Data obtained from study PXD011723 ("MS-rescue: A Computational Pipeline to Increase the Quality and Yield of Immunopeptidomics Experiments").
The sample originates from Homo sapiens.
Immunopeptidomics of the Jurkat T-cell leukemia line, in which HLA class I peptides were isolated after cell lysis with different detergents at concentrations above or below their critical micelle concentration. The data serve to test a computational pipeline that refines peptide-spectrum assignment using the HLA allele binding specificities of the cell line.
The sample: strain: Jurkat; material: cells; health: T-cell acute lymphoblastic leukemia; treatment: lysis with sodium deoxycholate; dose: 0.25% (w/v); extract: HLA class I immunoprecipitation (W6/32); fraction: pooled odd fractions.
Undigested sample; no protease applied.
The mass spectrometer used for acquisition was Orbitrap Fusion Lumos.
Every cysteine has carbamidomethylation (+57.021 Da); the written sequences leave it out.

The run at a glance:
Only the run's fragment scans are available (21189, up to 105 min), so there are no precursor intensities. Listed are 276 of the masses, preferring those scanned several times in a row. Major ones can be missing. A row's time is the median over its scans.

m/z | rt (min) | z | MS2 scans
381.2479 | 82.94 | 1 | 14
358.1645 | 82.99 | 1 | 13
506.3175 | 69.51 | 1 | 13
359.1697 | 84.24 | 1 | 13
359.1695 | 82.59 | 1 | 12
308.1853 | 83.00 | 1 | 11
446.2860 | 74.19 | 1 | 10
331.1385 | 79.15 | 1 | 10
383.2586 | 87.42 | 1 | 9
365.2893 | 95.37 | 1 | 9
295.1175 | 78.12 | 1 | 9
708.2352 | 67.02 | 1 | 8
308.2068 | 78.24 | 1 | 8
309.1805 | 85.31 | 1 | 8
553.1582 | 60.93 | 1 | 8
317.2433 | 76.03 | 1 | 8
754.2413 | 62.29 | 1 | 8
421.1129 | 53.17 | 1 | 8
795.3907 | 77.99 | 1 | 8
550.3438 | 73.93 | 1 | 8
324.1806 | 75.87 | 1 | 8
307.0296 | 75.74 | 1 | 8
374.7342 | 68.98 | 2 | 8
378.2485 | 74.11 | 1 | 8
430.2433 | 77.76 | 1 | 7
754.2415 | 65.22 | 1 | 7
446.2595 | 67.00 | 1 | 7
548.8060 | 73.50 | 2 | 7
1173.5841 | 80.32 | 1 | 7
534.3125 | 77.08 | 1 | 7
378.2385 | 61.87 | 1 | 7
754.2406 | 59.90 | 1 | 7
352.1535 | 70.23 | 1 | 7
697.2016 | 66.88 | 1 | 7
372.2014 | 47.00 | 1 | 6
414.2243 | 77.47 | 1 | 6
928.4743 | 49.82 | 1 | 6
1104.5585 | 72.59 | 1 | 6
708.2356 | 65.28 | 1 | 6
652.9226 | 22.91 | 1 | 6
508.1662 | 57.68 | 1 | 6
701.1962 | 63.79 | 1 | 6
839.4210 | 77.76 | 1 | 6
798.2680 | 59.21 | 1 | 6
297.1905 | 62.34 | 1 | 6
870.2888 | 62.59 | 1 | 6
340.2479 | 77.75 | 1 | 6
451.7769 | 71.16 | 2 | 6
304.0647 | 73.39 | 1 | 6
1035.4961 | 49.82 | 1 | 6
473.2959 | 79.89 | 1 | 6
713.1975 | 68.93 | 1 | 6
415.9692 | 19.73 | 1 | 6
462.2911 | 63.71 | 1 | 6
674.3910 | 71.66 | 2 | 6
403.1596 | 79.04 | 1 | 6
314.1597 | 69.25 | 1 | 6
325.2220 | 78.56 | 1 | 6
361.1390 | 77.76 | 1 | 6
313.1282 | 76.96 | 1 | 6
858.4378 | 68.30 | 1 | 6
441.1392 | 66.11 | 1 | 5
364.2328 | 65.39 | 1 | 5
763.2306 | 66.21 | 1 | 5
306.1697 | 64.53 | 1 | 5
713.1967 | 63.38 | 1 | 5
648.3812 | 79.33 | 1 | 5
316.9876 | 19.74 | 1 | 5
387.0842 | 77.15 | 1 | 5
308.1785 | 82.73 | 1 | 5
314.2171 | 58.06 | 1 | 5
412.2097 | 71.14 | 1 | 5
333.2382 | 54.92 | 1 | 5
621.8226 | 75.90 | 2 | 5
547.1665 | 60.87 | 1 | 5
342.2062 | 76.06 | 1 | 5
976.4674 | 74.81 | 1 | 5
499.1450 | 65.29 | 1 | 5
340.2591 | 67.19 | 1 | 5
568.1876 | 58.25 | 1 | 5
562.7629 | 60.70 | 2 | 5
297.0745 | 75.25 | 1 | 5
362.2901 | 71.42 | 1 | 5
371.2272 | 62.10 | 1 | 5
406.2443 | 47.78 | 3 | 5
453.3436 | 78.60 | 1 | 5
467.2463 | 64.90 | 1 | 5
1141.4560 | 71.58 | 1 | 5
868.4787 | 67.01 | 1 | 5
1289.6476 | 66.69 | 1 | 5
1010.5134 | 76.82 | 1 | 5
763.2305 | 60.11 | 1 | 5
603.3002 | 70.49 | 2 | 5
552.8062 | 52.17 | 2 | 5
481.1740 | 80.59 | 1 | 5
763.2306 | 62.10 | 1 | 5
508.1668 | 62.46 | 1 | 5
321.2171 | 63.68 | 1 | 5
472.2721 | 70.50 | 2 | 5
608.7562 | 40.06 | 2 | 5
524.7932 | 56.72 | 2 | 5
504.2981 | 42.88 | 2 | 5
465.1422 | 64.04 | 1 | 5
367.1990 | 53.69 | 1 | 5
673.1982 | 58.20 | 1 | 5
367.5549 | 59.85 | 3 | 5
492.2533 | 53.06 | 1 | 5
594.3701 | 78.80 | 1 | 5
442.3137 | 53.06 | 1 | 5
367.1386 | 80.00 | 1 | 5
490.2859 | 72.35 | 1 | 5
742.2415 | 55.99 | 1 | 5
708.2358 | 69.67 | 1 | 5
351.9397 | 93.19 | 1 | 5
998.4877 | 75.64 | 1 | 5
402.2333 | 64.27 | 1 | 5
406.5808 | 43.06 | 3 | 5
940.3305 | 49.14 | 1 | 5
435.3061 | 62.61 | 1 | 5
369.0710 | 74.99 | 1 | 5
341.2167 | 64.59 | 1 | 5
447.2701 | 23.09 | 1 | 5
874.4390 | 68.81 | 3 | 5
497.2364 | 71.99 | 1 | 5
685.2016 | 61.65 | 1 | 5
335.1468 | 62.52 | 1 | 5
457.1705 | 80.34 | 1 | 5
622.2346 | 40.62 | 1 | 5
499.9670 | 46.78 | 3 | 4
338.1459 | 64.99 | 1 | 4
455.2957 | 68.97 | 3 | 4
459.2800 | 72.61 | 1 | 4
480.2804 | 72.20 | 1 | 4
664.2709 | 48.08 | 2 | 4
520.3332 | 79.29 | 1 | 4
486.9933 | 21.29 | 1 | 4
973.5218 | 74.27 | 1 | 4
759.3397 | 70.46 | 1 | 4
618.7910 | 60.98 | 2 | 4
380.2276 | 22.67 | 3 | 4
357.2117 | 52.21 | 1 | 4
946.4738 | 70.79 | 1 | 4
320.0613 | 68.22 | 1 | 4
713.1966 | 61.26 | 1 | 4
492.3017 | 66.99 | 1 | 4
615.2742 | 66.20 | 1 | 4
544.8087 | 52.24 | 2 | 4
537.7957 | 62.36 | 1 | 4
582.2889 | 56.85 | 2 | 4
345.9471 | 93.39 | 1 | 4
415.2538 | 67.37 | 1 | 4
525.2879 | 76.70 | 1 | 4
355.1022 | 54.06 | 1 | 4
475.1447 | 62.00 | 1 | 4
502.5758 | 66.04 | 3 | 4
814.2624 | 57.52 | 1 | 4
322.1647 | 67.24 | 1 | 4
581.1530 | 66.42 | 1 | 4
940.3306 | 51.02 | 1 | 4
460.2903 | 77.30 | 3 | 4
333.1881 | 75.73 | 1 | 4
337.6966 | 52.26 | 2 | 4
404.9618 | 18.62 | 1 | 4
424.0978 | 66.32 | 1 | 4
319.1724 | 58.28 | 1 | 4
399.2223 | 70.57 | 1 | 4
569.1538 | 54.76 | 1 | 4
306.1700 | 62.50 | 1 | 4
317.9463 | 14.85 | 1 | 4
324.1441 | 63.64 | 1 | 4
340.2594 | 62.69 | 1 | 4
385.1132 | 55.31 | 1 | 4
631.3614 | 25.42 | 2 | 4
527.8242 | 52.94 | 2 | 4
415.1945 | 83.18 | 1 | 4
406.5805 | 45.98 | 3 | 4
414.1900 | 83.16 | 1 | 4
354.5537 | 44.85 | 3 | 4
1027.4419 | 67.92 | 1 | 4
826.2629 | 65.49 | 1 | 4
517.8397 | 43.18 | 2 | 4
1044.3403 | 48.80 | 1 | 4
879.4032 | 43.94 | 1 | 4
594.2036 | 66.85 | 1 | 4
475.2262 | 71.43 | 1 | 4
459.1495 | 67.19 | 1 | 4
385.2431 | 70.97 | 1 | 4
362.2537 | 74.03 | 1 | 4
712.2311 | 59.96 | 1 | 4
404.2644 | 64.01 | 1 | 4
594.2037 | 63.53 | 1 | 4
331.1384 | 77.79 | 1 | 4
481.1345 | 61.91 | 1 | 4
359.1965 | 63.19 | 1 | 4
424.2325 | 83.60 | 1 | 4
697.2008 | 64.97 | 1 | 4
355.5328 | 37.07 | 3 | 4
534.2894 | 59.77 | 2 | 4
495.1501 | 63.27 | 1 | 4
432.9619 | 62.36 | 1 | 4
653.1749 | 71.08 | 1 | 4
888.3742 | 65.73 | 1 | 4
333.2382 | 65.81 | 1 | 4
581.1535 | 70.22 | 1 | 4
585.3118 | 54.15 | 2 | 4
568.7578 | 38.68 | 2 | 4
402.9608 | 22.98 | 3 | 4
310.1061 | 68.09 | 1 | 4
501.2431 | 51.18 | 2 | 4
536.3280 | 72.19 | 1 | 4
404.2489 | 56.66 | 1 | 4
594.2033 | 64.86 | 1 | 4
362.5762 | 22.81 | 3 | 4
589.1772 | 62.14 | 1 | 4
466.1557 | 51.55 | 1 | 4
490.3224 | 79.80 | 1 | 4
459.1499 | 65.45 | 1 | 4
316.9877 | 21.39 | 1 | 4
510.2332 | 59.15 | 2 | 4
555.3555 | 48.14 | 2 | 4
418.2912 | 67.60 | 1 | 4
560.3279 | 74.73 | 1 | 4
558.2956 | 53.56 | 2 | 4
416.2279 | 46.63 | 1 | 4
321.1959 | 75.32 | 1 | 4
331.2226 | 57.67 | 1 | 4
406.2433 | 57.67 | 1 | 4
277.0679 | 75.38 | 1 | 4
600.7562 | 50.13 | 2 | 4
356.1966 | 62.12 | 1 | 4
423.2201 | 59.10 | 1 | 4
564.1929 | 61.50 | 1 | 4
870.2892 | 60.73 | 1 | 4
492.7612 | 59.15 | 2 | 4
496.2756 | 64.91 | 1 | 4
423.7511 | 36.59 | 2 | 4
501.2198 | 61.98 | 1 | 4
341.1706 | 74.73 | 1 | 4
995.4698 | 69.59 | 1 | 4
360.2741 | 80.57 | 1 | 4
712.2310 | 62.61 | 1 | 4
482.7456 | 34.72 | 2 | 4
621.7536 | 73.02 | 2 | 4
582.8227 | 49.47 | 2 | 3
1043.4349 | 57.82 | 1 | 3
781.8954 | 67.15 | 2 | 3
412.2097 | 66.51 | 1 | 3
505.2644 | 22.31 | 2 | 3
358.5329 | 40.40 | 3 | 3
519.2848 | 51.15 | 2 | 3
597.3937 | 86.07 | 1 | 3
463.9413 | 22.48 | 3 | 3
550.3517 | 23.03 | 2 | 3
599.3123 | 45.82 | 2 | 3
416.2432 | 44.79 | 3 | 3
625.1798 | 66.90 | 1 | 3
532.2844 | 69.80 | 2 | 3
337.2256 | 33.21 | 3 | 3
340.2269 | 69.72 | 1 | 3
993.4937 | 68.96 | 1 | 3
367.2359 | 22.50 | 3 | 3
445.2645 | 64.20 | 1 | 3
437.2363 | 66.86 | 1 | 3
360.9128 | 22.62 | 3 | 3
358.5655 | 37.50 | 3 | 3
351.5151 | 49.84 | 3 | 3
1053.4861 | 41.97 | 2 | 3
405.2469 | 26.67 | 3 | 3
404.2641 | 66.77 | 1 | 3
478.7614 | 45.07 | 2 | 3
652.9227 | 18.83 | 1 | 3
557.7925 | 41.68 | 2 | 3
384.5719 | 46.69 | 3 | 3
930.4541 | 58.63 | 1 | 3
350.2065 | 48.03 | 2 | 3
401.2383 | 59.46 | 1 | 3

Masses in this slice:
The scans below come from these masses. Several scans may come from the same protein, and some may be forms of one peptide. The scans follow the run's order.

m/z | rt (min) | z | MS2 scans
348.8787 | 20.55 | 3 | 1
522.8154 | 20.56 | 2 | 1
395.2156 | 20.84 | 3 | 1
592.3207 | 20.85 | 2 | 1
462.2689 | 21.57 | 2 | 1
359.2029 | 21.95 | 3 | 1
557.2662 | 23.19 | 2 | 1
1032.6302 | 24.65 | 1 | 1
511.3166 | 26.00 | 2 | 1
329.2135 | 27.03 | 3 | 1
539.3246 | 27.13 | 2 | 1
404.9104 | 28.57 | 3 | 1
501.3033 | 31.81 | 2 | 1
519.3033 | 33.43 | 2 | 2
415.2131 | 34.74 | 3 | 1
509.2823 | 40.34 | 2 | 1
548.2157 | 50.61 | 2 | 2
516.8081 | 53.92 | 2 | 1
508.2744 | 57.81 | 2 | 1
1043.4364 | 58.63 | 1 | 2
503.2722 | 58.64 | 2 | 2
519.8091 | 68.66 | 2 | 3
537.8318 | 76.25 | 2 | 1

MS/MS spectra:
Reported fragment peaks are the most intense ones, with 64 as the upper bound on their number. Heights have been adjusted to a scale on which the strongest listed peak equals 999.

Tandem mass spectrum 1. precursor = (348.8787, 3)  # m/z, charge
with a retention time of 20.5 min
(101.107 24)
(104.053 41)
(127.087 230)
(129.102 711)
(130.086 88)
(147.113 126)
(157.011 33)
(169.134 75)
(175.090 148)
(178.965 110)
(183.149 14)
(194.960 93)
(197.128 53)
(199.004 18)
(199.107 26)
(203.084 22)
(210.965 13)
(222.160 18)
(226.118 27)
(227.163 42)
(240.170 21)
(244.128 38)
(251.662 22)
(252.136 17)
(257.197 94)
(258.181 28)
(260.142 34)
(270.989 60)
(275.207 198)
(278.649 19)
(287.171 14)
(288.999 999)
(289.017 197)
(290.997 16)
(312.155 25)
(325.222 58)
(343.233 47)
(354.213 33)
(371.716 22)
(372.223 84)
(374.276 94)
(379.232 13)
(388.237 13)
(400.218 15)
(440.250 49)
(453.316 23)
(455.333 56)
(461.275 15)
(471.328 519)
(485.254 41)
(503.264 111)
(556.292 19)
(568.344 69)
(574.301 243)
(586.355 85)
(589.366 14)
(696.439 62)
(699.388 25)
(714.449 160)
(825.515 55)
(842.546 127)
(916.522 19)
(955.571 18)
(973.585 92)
Proposed peptides:
1. AMKKDPVKK (very high)
Ions assigned:
129.10	y1-H2O
471.33	y4
574.30	b5
275.21	y2
714.45	y6
175.09	a2
842.55	y7
147.11	y1
503.26	int MKKD
257.20	y2-H2O
374.28	y3
973.59	y8
130.09	y1-NH3
586.36	y5
372.22	int KKD
568.34	y5-H2O
696.44	y6-H2O
325.22	int PVK
825.52	y7-NH3
440.25	int KDPV
104.05	imm(M)
258.18	y2-NH3
312.16	int DPV
101.11	imm(K)
453.32	y4-H2O
203.08	b2
278.65	b5-H2O²⁺
556.29	b5-H2O
955.57	y8-H2O
388.24	int MKK

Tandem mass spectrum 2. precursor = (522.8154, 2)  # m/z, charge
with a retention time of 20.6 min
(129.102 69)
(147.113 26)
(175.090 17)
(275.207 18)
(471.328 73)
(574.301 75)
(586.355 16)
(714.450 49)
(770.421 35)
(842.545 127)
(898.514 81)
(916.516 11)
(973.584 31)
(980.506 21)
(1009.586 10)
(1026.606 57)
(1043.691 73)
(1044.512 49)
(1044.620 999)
The same neutral mass as scan 1, at another charge and at about the same time. Shared peaks include scan 1's b5, y1, y2, y4, y5, y6, y7 and y8.
Proposed peptides:
1. AMKKDPVKK (very high)
Ions assigned:
1044.62	prec
842.55	y7
898.51	b8
574.30	b5
471.33	y4
129.10	y1-H2O
714.45	y6
770.42	b7
973.58	y8
147.11	y1
275.21	y2
175.09	a2
586.36	y5

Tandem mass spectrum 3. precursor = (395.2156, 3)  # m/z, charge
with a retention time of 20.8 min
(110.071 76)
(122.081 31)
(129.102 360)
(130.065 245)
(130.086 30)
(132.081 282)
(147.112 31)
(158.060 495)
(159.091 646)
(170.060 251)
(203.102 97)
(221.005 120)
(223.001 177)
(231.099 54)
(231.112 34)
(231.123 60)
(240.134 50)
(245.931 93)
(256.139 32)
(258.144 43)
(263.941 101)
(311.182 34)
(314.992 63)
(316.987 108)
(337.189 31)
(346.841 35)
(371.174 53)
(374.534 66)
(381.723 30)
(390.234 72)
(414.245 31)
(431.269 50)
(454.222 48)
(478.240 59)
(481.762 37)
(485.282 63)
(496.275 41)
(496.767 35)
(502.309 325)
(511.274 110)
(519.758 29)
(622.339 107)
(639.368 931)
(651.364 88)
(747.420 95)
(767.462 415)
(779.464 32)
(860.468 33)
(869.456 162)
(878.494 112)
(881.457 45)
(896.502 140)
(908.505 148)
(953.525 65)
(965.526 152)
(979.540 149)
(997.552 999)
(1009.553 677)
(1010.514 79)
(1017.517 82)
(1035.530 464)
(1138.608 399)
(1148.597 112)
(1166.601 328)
Proposed peptides:
1. WTEKHARQK (very high)
Ions assigned:
997.55	y8
639.37	y5
159.09	imm(W)
767.46	y6
129.10	y1-H2O
502.31	y4
979.54	y8-H2O
896.50	y7
878.49	y7-H2O
622.34	y5-NH3
110.07	imm(H)
485.28	y4-NH3
431.27	y3
258.14	y2-NH3
414.25	y3-NH3
147.11	y1
130.09	y1-NH3

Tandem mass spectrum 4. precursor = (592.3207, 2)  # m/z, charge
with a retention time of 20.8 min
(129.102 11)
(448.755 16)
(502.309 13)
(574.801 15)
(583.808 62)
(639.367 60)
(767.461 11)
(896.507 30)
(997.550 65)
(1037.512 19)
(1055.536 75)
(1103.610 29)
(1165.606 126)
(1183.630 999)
The same neutral mass as scan 3, at another charge and at about the same time. The peaks in common include scan 3's y4, y5, y6, y7 and y8.
Proposed peptides:
1. WTEKHARQK (very high)
Ions assigned:
1183.63	prec
997.55	y8
583.81	prec-NH3²⁺
639.37	y5
896.51	y7
1037.51	b8
448.76	y7²⁺
502.31	y4
129.10	y1-H2O
767.46	y6

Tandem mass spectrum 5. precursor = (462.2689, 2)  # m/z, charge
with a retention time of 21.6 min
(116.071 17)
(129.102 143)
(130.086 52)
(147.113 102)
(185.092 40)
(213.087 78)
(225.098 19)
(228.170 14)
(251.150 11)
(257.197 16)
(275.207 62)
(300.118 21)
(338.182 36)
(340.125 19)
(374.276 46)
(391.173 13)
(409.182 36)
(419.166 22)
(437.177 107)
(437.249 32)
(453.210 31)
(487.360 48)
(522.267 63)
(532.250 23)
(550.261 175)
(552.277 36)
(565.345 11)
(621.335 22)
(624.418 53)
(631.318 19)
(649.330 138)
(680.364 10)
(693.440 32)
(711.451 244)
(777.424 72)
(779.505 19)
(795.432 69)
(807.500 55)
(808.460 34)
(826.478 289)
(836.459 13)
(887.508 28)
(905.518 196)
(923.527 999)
Proposed peptides:
1. PDSHIVKK (very high)
Ions assigned:
923.53	prec
826.48	y7
711.45	y6
550.26	b5
129.10	y1-H2O
649.33	b6
437.18	b4
147.11	y1
213.09	b2
777.42	b7
522.27	a5
275.21	y2
624.42	y5
130.09	y1-NH3
487.36	y4
374.28	y3
185.09	a2
338.18	int SHI
409.18	a4
808.46	y7-H2O
437.25	int SHIV
693.44	y6-H2O
453.21	int DSHI
532.25	b5-H2O
419.17	b4-H2O
621.34	a6
300.12	b3
340.13	int DSH
225.10	int SH
631.32	b6-H2O
257.20	y2-H2O
228.17	int VK
251.15	int HI

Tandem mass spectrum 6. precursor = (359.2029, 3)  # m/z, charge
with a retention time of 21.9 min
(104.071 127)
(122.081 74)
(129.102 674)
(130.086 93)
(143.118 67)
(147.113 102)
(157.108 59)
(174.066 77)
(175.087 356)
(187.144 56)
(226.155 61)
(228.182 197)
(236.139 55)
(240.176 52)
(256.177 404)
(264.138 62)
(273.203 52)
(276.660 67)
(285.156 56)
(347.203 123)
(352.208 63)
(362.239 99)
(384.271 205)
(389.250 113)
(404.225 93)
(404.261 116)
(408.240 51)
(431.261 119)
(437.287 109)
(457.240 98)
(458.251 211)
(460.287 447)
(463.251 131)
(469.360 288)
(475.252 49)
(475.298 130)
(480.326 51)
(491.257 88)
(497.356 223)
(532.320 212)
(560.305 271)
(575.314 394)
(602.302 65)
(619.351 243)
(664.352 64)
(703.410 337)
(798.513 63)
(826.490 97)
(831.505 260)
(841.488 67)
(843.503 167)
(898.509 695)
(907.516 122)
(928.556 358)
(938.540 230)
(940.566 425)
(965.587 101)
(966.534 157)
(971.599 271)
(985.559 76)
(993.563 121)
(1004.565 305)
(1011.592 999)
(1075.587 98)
Proposed peptides:
1. M[Oxidation]PKKDARTL (very high)
Ions assigned:
460.29	y4
575.31	y5
928.56	y8
703.41	y6
831.51	y7
389.25	y3
437.29	b4-CH4SO
1075.59	prec
352.21	y6²⁺

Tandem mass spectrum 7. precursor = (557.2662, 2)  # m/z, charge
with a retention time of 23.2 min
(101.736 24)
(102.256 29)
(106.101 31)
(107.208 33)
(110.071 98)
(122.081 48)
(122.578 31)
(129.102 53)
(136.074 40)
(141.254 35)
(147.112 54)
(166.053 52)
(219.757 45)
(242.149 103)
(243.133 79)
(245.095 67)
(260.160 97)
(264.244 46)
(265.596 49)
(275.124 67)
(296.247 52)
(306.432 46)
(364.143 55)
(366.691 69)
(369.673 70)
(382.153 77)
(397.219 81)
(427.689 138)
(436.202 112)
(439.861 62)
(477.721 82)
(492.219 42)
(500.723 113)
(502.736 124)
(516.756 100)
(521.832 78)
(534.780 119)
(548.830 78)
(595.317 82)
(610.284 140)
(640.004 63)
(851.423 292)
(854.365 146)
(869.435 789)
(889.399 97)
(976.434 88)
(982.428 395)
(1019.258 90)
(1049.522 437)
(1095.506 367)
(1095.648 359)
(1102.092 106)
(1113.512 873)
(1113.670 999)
Proposed peptides:
1. M[Oxidation]PHHTPHQL (very high)
Ions assigned:
869.44	y7
982.43	b8
851.42	y7-H2O
854.37	b7
427.69	b7²⁺
242.15	y2-H2O
110.07	imm(H)
260.16	y2
595.32	y5
397.22	y3
243.13	y2-NH3
382.15	b3
366.69	y6²⁺
245.10	b2
364.14	b3-H2O

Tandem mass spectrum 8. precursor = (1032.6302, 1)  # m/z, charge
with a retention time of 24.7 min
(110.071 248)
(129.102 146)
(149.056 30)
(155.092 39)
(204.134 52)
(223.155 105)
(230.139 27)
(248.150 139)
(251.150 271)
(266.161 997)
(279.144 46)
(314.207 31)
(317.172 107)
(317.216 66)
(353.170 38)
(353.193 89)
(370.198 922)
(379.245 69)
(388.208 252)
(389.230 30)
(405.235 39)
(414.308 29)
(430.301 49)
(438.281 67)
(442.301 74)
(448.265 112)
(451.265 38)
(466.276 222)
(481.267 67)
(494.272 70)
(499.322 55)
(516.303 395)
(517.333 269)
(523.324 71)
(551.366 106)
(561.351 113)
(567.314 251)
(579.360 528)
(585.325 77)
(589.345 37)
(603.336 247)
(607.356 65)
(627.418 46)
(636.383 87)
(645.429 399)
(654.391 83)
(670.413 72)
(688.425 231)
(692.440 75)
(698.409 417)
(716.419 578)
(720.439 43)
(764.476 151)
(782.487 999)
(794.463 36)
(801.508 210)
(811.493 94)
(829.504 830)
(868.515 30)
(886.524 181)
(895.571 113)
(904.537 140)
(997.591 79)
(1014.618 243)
Proposed peptides:
1. HIHKSLIGK (very high)
Ions assigned:
782.49	y7
266.16	int HK
829.50	b7
716.42	b6
698.41	b6-H2O
645.43	y6
516.30	b4
251.15	b2
517.33	y5
388.21	b3
110.07	imm(H)
603.34	b5
1014.62	prec-H2O
688.43	a6
466.28	int IHKS
801.51	a7
886.52	b8
764.48	y7-H2O
129.10	y1-H2O
895.57	y8
223.16	a2
811.49	b7-H2O
353.19	int HKS
585.33	b5-H2O
442.30	int KSLI
379.25	int IHK
317.22	y3
499.32	y5-H2O
204.13	y2
430.30	y4
627.42	y6-H2O
314.21	int SLI
868.52	b8-H2O

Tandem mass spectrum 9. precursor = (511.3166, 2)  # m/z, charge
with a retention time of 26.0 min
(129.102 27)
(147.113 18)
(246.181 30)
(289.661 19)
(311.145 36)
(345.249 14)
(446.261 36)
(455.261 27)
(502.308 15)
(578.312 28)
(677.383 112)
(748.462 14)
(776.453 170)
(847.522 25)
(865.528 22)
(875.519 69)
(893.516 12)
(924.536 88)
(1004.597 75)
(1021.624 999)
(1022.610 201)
Proposed peptides:
1. RLNGHVVVK (very high)
Ions assigned:
1021.62	prec
776.45	b7
677.38	b6
875.52	b8
246.18	y2
578.31	b5
129.10	y1-H2O
847.52	a8
865.53	y8
289.66	b5²⁺
147.11	y1
502.31	prec-H2O²⁺
345.25	y3
748.46	a7

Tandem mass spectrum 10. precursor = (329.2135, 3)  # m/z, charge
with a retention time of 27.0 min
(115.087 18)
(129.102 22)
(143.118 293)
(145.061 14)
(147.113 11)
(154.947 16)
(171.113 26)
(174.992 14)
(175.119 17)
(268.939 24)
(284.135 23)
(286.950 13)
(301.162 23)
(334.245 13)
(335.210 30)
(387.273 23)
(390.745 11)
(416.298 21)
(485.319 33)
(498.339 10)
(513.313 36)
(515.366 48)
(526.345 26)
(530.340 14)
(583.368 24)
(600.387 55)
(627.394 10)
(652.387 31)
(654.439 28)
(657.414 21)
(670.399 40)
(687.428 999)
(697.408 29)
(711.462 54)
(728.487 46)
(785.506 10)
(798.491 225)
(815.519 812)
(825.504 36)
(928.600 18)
Proposed peptides:
1. GLSGRVLRK (very high)
Ions assigned:
815.52	y7
143.12	a2
798.49	y7-NH3
711.46	y6-NH3
515.37	y4
728.49	y6
654.44	y5-NH3
171.11	b2
301.16	int SGR
129.10	y1-H2O
416.30	y3
928.60	y8
145.06	int SG
147.11	y1
498.34	y4-NH3

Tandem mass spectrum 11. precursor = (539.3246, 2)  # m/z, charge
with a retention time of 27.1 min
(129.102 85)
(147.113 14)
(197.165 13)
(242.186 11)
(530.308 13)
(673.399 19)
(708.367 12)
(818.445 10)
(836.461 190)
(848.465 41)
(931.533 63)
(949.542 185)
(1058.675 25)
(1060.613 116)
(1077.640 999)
Proposed peptides:
1. KIYGRALEK (very high)
Ions assigned:
1077.64	prec
836.46	y7
949.54	y8
129.10	y1-H2O
931.53	b8
673.40	y6
147.11	y1
242.19	b2
818.45	y7-H2O

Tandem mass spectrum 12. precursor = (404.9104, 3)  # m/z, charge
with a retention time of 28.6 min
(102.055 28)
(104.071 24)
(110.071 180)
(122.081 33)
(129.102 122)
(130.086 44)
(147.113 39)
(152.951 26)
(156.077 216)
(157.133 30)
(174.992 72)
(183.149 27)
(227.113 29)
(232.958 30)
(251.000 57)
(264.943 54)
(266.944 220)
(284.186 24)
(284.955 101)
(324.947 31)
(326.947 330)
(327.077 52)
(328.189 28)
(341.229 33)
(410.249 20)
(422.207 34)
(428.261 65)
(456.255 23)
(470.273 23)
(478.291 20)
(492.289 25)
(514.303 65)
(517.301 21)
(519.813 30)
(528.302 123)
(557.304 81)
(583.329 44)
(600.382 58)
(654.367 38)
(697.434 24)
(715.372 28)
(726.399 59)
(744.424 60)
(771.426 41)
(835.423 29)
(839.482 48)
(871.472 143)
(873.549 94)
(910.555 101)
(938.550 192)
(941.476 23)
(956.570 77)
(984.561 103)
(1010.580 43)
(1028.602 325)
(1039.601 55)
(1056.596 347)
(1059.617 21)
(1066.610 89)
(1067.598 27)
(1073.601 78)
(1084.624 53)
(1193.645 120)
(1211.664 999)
Proposed peptides:
1. RLADGGRLVQK (very high)
Ions assigned:
938.55	b9
129.10	y1-H2O
910.56	a9
1066.61	b10
726.40	b7
839.48	b8
130.09	y1-NH3
147.11	y1
341.23	b3
456.26	b4
Likely interfering peptide: RIASEASRLAH, charge 3, m/z 404.23; its peaks: y1 156.08, y2 227.11, b4 428.26, b5 557.30, y5 583.33, y6 654.37, b7 715.37, b8 871.47, y9 941.48, b9 984.56

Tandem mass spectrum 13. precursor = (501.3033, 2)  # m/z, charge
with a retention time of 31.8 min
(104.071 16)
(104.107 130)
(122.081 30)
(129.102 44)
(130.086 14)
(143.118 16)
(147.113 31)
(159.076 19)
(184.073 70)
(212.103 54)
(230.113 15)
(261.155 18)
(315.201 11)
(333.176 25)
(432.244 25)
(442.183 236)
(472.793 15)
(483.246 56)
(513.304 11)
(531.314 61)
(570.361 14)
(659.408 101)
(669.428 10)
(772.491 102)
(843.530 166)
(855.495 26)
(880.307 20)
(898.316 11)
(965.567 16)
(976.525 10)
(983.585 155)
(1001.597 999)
Proposed peptides:
1. GTALKVVGEK (very high)
Ions assigned:
1001.60	prec
843.53	y8
772.49	y7
659.41	y6
531.31	y5
212.10	b3-H2O
129.10	y1-H2O
147.11	y1
855.50	b9
333.18	y3
432.24	y4
159.08	b2
472.79	y9²⁺
230.11	b3
570.36	b6
130.09	y1-NH3
513.30	y5-H2O
669.43	b7

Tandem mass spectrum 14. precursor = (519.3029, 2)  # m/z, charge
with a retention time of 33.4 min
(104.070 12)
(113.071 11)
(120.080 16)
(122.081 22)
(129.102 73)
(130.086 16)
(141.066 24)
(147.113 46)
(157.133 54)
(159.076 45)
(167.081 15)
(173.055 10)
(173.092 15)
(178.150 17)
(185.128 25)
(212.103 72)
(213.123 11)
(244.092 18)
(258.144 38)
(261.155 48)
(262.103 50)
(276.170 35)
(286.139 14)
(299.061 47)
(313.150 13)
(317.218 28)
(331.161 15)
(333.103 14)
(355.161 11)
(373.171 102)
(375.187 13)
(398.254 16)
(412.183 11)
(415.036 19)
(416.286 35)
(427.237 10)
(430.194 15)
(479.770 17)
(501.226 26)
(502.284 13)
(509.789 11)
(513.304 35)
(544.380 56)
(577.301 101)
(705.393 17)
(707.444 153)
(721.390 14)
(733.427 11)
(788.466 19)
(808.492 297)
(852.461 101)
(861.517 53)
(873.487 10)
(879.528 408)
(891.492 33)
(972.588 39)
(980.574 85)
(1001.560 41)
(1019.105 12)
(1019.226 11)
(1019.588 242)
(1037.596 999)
Proposed peptides:
1. GTATYKVGLK (very high)
Ions assigned:
1037.60	prec
879.53	y8
808.49	y7
707.44	y6
980.57	y9
129.10	y1-H2O
212.10	b3-H2O
544.38	y5
861.52	y8-H2O
147.11	y1
159.08	b2
416.29	y4
891.49	b9
317.22	y3
141.07	b2-H2O
130.09	y1-NH3
331.16	b4
721.39	b7
313.15	b4-H2O
873.49	b9-H2O

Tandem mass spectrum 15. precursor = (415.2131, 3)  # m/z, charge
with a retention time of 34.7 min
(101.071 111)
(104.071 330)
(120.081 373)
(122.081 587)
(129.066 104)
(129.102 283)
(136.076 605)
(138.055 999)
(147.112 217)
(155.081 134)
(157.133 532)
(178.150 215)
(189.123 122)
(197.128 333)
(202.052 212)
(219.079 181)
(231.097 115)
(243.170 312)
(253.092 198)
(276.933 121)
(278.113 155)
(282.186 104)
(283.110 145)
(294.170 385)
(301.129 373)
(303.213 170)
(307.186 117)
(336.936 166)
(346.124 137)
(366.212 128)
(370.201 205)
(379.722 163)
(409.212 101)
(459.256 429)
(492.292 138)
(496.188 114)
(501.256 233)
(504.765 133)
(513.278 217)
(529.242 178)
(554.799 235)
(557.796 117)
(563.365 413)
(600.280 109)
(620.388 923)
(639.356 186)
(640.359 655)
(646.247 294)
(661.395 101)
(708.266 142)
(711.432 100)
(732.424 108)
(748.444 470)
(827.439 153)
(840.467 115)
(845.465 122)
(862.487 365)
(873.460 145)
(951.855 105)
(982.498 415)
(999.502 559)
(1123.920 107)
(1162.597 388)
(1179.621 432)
Proposed peptides:
1. AM[Oxidation]YNQGFIRK (very high)
Ions assigned:
620.39	y5
136.08	imm(Y)
748.44	y6
563.37	y4
120.08	imm(F)
862.49	y7
129.10	y1-H2O
513.28	y8²⁺
147.11	y1
219.08	b2
303.21	y2
155.08	b2-CH4SO
504.77	y8-NH3²⁺
366.21	y6-NH3²⁺
845.47	y7-NH3
496.19	b4
101.07	imm(Q)
282.19	y4²⁺
409.21	prec-H2O³⁺

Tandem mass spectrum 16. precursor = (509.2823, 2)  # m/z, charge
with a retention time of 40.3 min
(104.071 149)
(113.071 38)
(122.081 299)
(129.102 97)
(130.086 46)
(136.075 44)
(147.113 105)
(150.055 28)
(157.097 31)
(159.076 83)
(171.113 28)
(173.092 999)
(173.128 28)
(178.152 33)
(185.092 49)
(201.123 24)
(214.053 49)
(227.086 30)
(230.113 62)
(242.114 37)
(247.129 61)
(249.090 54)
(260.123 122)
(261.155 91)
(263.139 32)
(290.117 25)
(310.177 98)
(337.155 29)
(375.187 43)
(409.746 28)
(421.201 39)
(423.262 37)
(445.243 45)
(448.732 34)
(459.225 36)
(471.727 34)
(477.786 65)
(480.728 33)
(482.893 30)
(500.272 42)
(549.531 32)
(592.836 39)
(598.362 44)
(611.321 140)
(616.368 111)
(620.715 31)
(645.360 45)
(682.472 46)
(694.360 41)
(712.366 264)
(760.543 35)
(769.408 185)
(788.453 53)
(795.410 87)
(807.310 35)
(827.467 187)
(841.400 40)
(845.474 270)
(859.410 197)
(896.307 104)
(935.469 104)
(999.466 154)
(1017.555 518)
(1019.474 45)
Proposed peptides: no peptide assigned

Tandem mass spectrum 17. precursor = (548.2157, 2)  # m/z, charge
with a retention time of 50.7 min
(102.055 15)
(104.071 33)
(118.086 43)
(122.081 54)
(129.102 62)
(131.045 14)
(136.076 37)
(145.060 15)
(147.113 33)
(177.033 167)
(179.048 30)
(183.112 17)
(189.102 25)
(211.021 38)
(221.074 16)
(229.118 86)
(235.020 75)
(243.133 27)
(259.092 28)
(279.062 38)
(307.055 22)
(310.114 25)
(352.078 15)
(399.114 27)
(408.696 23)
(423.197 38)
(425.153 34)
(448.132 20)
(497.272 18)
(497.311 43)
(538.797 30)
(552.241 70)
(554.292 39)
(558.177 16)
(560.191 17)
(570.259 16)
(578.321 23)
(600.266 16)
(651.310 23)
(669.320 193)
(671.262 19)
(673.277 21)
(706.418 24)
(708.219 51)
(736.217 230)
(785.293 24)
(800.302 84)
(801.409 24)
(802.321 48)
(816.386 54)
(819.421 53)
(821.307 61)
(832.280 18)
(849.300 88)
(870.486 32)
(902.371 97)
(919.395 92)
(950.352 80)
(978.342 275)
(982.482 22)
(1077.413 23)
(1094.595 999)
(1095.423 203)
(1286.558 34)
Proposed peptides: unassigned

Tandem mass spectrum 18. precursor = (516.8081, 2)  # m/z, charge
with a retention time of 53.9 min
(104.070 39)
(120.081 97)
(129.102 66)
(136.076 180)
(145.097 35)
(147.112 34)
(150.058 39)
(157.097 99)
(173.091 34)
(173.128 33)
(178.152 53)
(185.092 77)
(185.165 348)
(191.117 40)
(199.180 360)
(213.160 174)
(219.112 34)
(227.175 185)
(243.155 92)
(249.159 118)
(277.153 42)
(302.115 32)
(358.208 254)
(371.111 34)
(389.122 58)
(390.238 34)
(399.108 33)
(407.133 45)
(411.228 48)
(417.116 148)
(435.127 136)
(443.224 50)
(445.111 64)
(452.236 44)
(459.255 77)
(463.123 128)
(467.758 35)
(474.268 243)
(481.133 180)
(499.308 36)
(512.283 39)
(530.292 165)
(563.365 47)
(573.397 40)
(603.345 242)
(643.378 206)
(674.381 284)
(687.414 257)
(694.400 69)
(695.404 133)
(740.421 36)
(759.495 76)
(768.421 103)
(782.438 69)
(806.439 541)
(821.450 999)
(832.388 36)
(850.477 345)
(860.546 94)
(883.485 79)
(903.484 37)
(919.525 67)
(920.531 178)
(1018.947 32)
Proposed peptides:
1. ILYIATPNK (very high)
Ions assigned:
806.44	y7
199.18	a2
358.21	y3
643.38	y6
227.18	b2
136.08	imm(Y)
530.29	y5
459.26	y4
919.53	y8
129.10	y1-H2O
512.28	y5-H2O
390.24	b3
147.11	y1

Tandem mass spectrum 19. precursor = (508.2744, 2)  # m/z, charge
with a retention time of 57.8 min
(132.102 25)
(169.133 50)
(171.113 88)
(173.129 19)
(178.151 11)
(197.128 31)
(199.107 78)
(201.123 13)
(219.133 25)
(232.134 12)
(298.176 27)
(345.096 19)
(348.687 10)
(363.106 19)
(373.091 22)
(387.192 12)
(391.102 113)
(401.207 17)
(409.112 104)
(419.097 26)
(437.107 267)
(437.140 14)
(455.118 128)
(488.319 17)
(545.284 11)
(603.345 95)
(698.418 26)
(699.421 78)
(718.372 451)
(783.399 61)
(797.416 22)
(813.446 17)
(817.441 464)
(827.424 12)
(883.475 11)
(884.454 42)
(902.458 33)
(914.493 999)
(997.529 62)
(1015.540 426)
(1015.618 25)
Proposed peptides:
1. TPVDDRISL (very high)
Ions assigned:
914.49	y8
817.44	y7
718.37	y6
1015.54	prec
603.35	y5
171.11	a2
199.11	b2
169.13	int PV-CO
884.45	b8
197.13	int PV
298.18	b3
219.13	y2
132.10	y1
797.42	b7
488.32	y4
201.12	y2-H2O

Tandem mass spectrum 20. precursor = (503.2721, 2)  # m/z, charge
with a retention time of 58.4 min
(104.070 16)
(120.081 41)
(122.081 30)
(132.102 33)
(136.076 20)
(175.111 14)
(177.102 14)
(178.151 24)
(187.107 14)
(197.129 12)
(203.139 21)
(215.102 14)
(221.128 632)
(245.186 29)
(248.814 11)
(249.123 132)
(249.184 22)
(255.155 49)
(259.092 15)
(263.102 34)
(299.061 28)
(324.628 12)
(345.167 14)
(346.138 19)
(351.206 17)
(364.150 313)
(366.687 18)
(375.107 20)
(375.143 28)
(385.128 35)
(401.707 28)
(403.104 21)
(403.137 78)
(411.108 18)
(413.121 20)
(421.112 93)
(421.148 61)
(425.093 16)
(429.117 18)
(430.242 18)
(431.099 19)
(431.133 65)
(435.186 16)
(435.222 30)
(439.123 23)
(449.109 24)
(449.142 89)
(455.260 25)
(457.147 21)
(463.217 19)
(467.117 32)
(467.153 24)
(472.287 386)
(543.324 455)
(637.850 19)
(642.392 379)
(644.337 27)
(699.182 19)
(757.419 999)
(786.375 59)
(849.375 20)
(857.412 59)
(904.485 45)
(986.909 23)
Proposed peptides:
1. TFDVAPSRL (very high)
Ions assigned:
757.42	y7
221.13	a2
543.32	y5
472.29	y4
642.39	y6
364.15	b3
249.12	b2
857.41	b8-NH3
904.49	y8
120.08	imm(F)
263.10	int FD
132.10	y1
435.22	a4
455.26	y4-NH3
463.22	b4
346.14	b3-H2O
215.10	int DV
187.11	int DV-CO

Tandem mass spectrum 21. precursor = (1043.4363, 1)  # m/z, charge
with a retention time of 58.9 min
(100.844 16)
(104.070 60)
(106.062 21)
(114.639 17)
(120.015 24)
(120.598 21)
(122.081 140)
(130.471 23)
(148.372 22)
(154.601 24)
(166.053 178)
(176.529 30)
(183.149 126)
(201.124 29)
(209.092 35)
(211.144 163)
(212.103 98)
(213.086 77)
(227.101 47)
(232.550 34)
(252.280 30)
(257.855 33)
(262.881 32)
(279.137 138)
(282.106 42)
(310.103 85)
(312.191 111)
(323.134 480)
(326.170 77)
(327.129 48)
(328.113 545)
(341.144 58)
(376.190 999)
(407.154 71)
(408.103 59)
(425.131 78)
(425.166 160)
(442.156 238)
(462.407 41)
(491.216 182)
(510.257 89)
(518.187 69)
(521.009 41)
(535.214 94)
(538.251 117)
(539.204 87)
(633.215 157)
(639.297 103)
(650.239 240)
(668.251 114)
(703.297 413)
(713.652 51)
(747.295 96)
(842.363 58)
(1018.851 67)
Proposed peptides:
1. EPNPDDPLM[Oxidation] (very high)
Ions assigned:
376.19	y3
328.11	int PDD
703.30	y6
650.24	b6-H2O
442.16	int NPDD
491.22	y4
166.05	y1
425.17	int PDDP
279.14	y2
538.25	int PDDPL
668.25	b6
312.19	y3-CH4SO
639.30	y6-CH4SO
747.30	b7-H2O
535.21	b5-H2O
539.20	int PNPDD
326.17	int DPL
341.14	b3
327.13	int NPD
227.10	b2

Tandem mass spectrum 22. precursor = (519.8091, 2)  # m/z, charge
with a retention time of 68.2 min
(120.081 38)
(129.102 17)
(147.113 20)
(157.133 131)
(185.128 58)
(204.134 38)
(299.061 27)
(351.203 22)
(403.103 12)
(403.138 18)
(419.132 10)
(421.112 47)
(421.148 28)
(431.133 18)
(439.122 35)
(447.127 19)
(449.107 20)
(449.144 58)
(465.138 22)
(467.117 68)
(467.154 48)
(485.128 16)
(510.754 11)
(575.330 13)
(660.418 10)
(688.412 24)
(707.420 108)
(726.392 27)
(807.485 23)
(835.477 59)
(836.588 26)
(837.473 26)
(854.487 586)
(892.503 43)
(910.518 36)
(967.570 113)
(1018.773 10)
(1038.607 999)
Proposed peptides:
1. ALFSRIFGK (very high)
Ions assigned:
1038.61	prec
854.49	y7
157.13	a2
967.57	y8
707.42	y6
835.48	b7
185.13	b2
892.50	b8
204.13	y2
120.08	imm(F)
688.41	b6
807.49	a7
351.20	y3
147.11	y1
129.10	y1-H2O
575.33	b5
660.42	a6

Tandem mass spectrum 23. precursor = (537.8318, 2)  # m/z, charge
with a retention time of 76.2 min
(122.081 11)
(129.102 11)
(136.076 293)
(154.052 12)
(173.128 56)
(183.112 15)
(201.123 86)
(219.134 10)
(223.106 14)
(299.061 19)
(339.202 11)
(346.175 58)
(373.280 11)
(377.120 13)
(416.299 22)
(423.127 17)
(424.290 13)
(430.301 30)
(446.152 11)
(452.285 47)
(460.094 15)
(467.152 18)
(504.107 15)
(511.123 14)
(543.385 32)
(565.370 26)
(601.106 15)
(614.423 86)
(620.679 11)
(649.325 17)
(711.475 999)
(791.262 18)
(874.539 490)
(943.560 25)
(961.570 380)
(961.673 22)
Proposed peptides:
1. ISYPALGLLK (very high)
Ions assigned:
711.48	y7
874.54	y8
961.57	y9
136.08	imm(Y)
614.42	y6
201.12	b2
346.18	b3-H2O
173.13	a2
452.29	int PALGL
543.39	y5
430.30	y4
565.37	int PALGLL
943.56	y9-H2O
183.11	b2-H2O
339.20	int PALG
129.10	y1-H2O
373.28	y3

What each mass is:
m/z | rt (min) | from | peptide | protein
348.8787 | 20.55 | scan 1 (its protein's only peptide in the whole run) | AMKKDPVKK | HNRNPAB (rests on one peptide)
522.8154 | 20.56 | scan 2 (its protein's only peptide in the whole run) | AMKKDPVKK | HNRNPAB (rests on one peptide)
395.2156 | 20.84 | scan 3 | WTEKHARQK | UBE2T
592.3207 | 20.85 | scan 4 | WTEKHARQK | UBE2T
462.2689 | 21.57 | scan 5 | PDSHIVKK | KIFBP
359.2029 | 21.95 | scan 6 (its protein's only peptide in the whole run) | M[Oxidation]PKKDARTL | GTF2E1 (rests on one peptide)
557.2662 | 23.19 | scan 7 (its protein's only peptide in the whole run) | M[Oxidation]PHHTPHQL | CCNK (rests on one peptide)
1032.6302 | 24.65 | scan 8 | HIHKSLIGK | H2AZ1 (or a close relative)
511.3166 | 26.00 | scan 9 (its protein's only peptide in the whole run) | RLNGHVVVK | MLEC (rests on one peptide)
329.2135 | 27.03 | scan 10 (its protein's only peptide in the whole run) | GLSGRVLRK | TRIP13 (rests on one peptide)
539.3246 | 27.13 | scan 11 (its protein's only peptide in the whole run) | KIYGRALEK | TIMM21 (rests on one peptide)
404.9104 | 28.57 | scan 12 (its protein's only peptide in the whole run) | RLADGGRLVQK | NSFL1C (rests on one peptide)
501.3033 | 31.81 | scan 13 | GTALKVVGEK | CKAP5
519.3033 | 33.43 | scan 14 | GTATYKVGLK | UBR2
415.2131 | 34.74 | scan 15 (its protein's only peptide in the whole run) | AM[Oxidation]YNQGFIRK | NDUFA10 (rests on one peptide)
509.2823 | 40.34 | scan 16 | not assigned | -
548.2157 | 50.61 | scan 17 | not assigned | -
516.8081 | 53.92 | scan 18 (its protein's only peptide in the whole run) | ILYIATPNK | NOP14 (rests on one peptide)
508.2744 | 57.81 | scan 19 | TPVDDRISL | DDX20
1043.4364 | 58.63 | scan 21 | EPNPDDPLM[Oxidation] | UBE2T
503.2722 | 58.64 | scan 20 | TFDVAPSRL | NOMO1 (or a close relative)
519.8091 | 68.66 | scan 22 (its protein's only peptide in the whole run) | ALFSRIFGK | ARF5 (rests on one peptide)
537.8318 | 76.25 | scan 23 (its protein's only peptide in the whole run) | ISYPALGLLK | CDKL1 (rests on one peptide)

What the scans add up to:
- Scans 3, 4 and 21: 2 peptides of Ubiquitin-conjugating enzyme E2 T (UBE2T, Q9NPD8). These scans cover residues 117-125 and 146-154 of its 197 residues.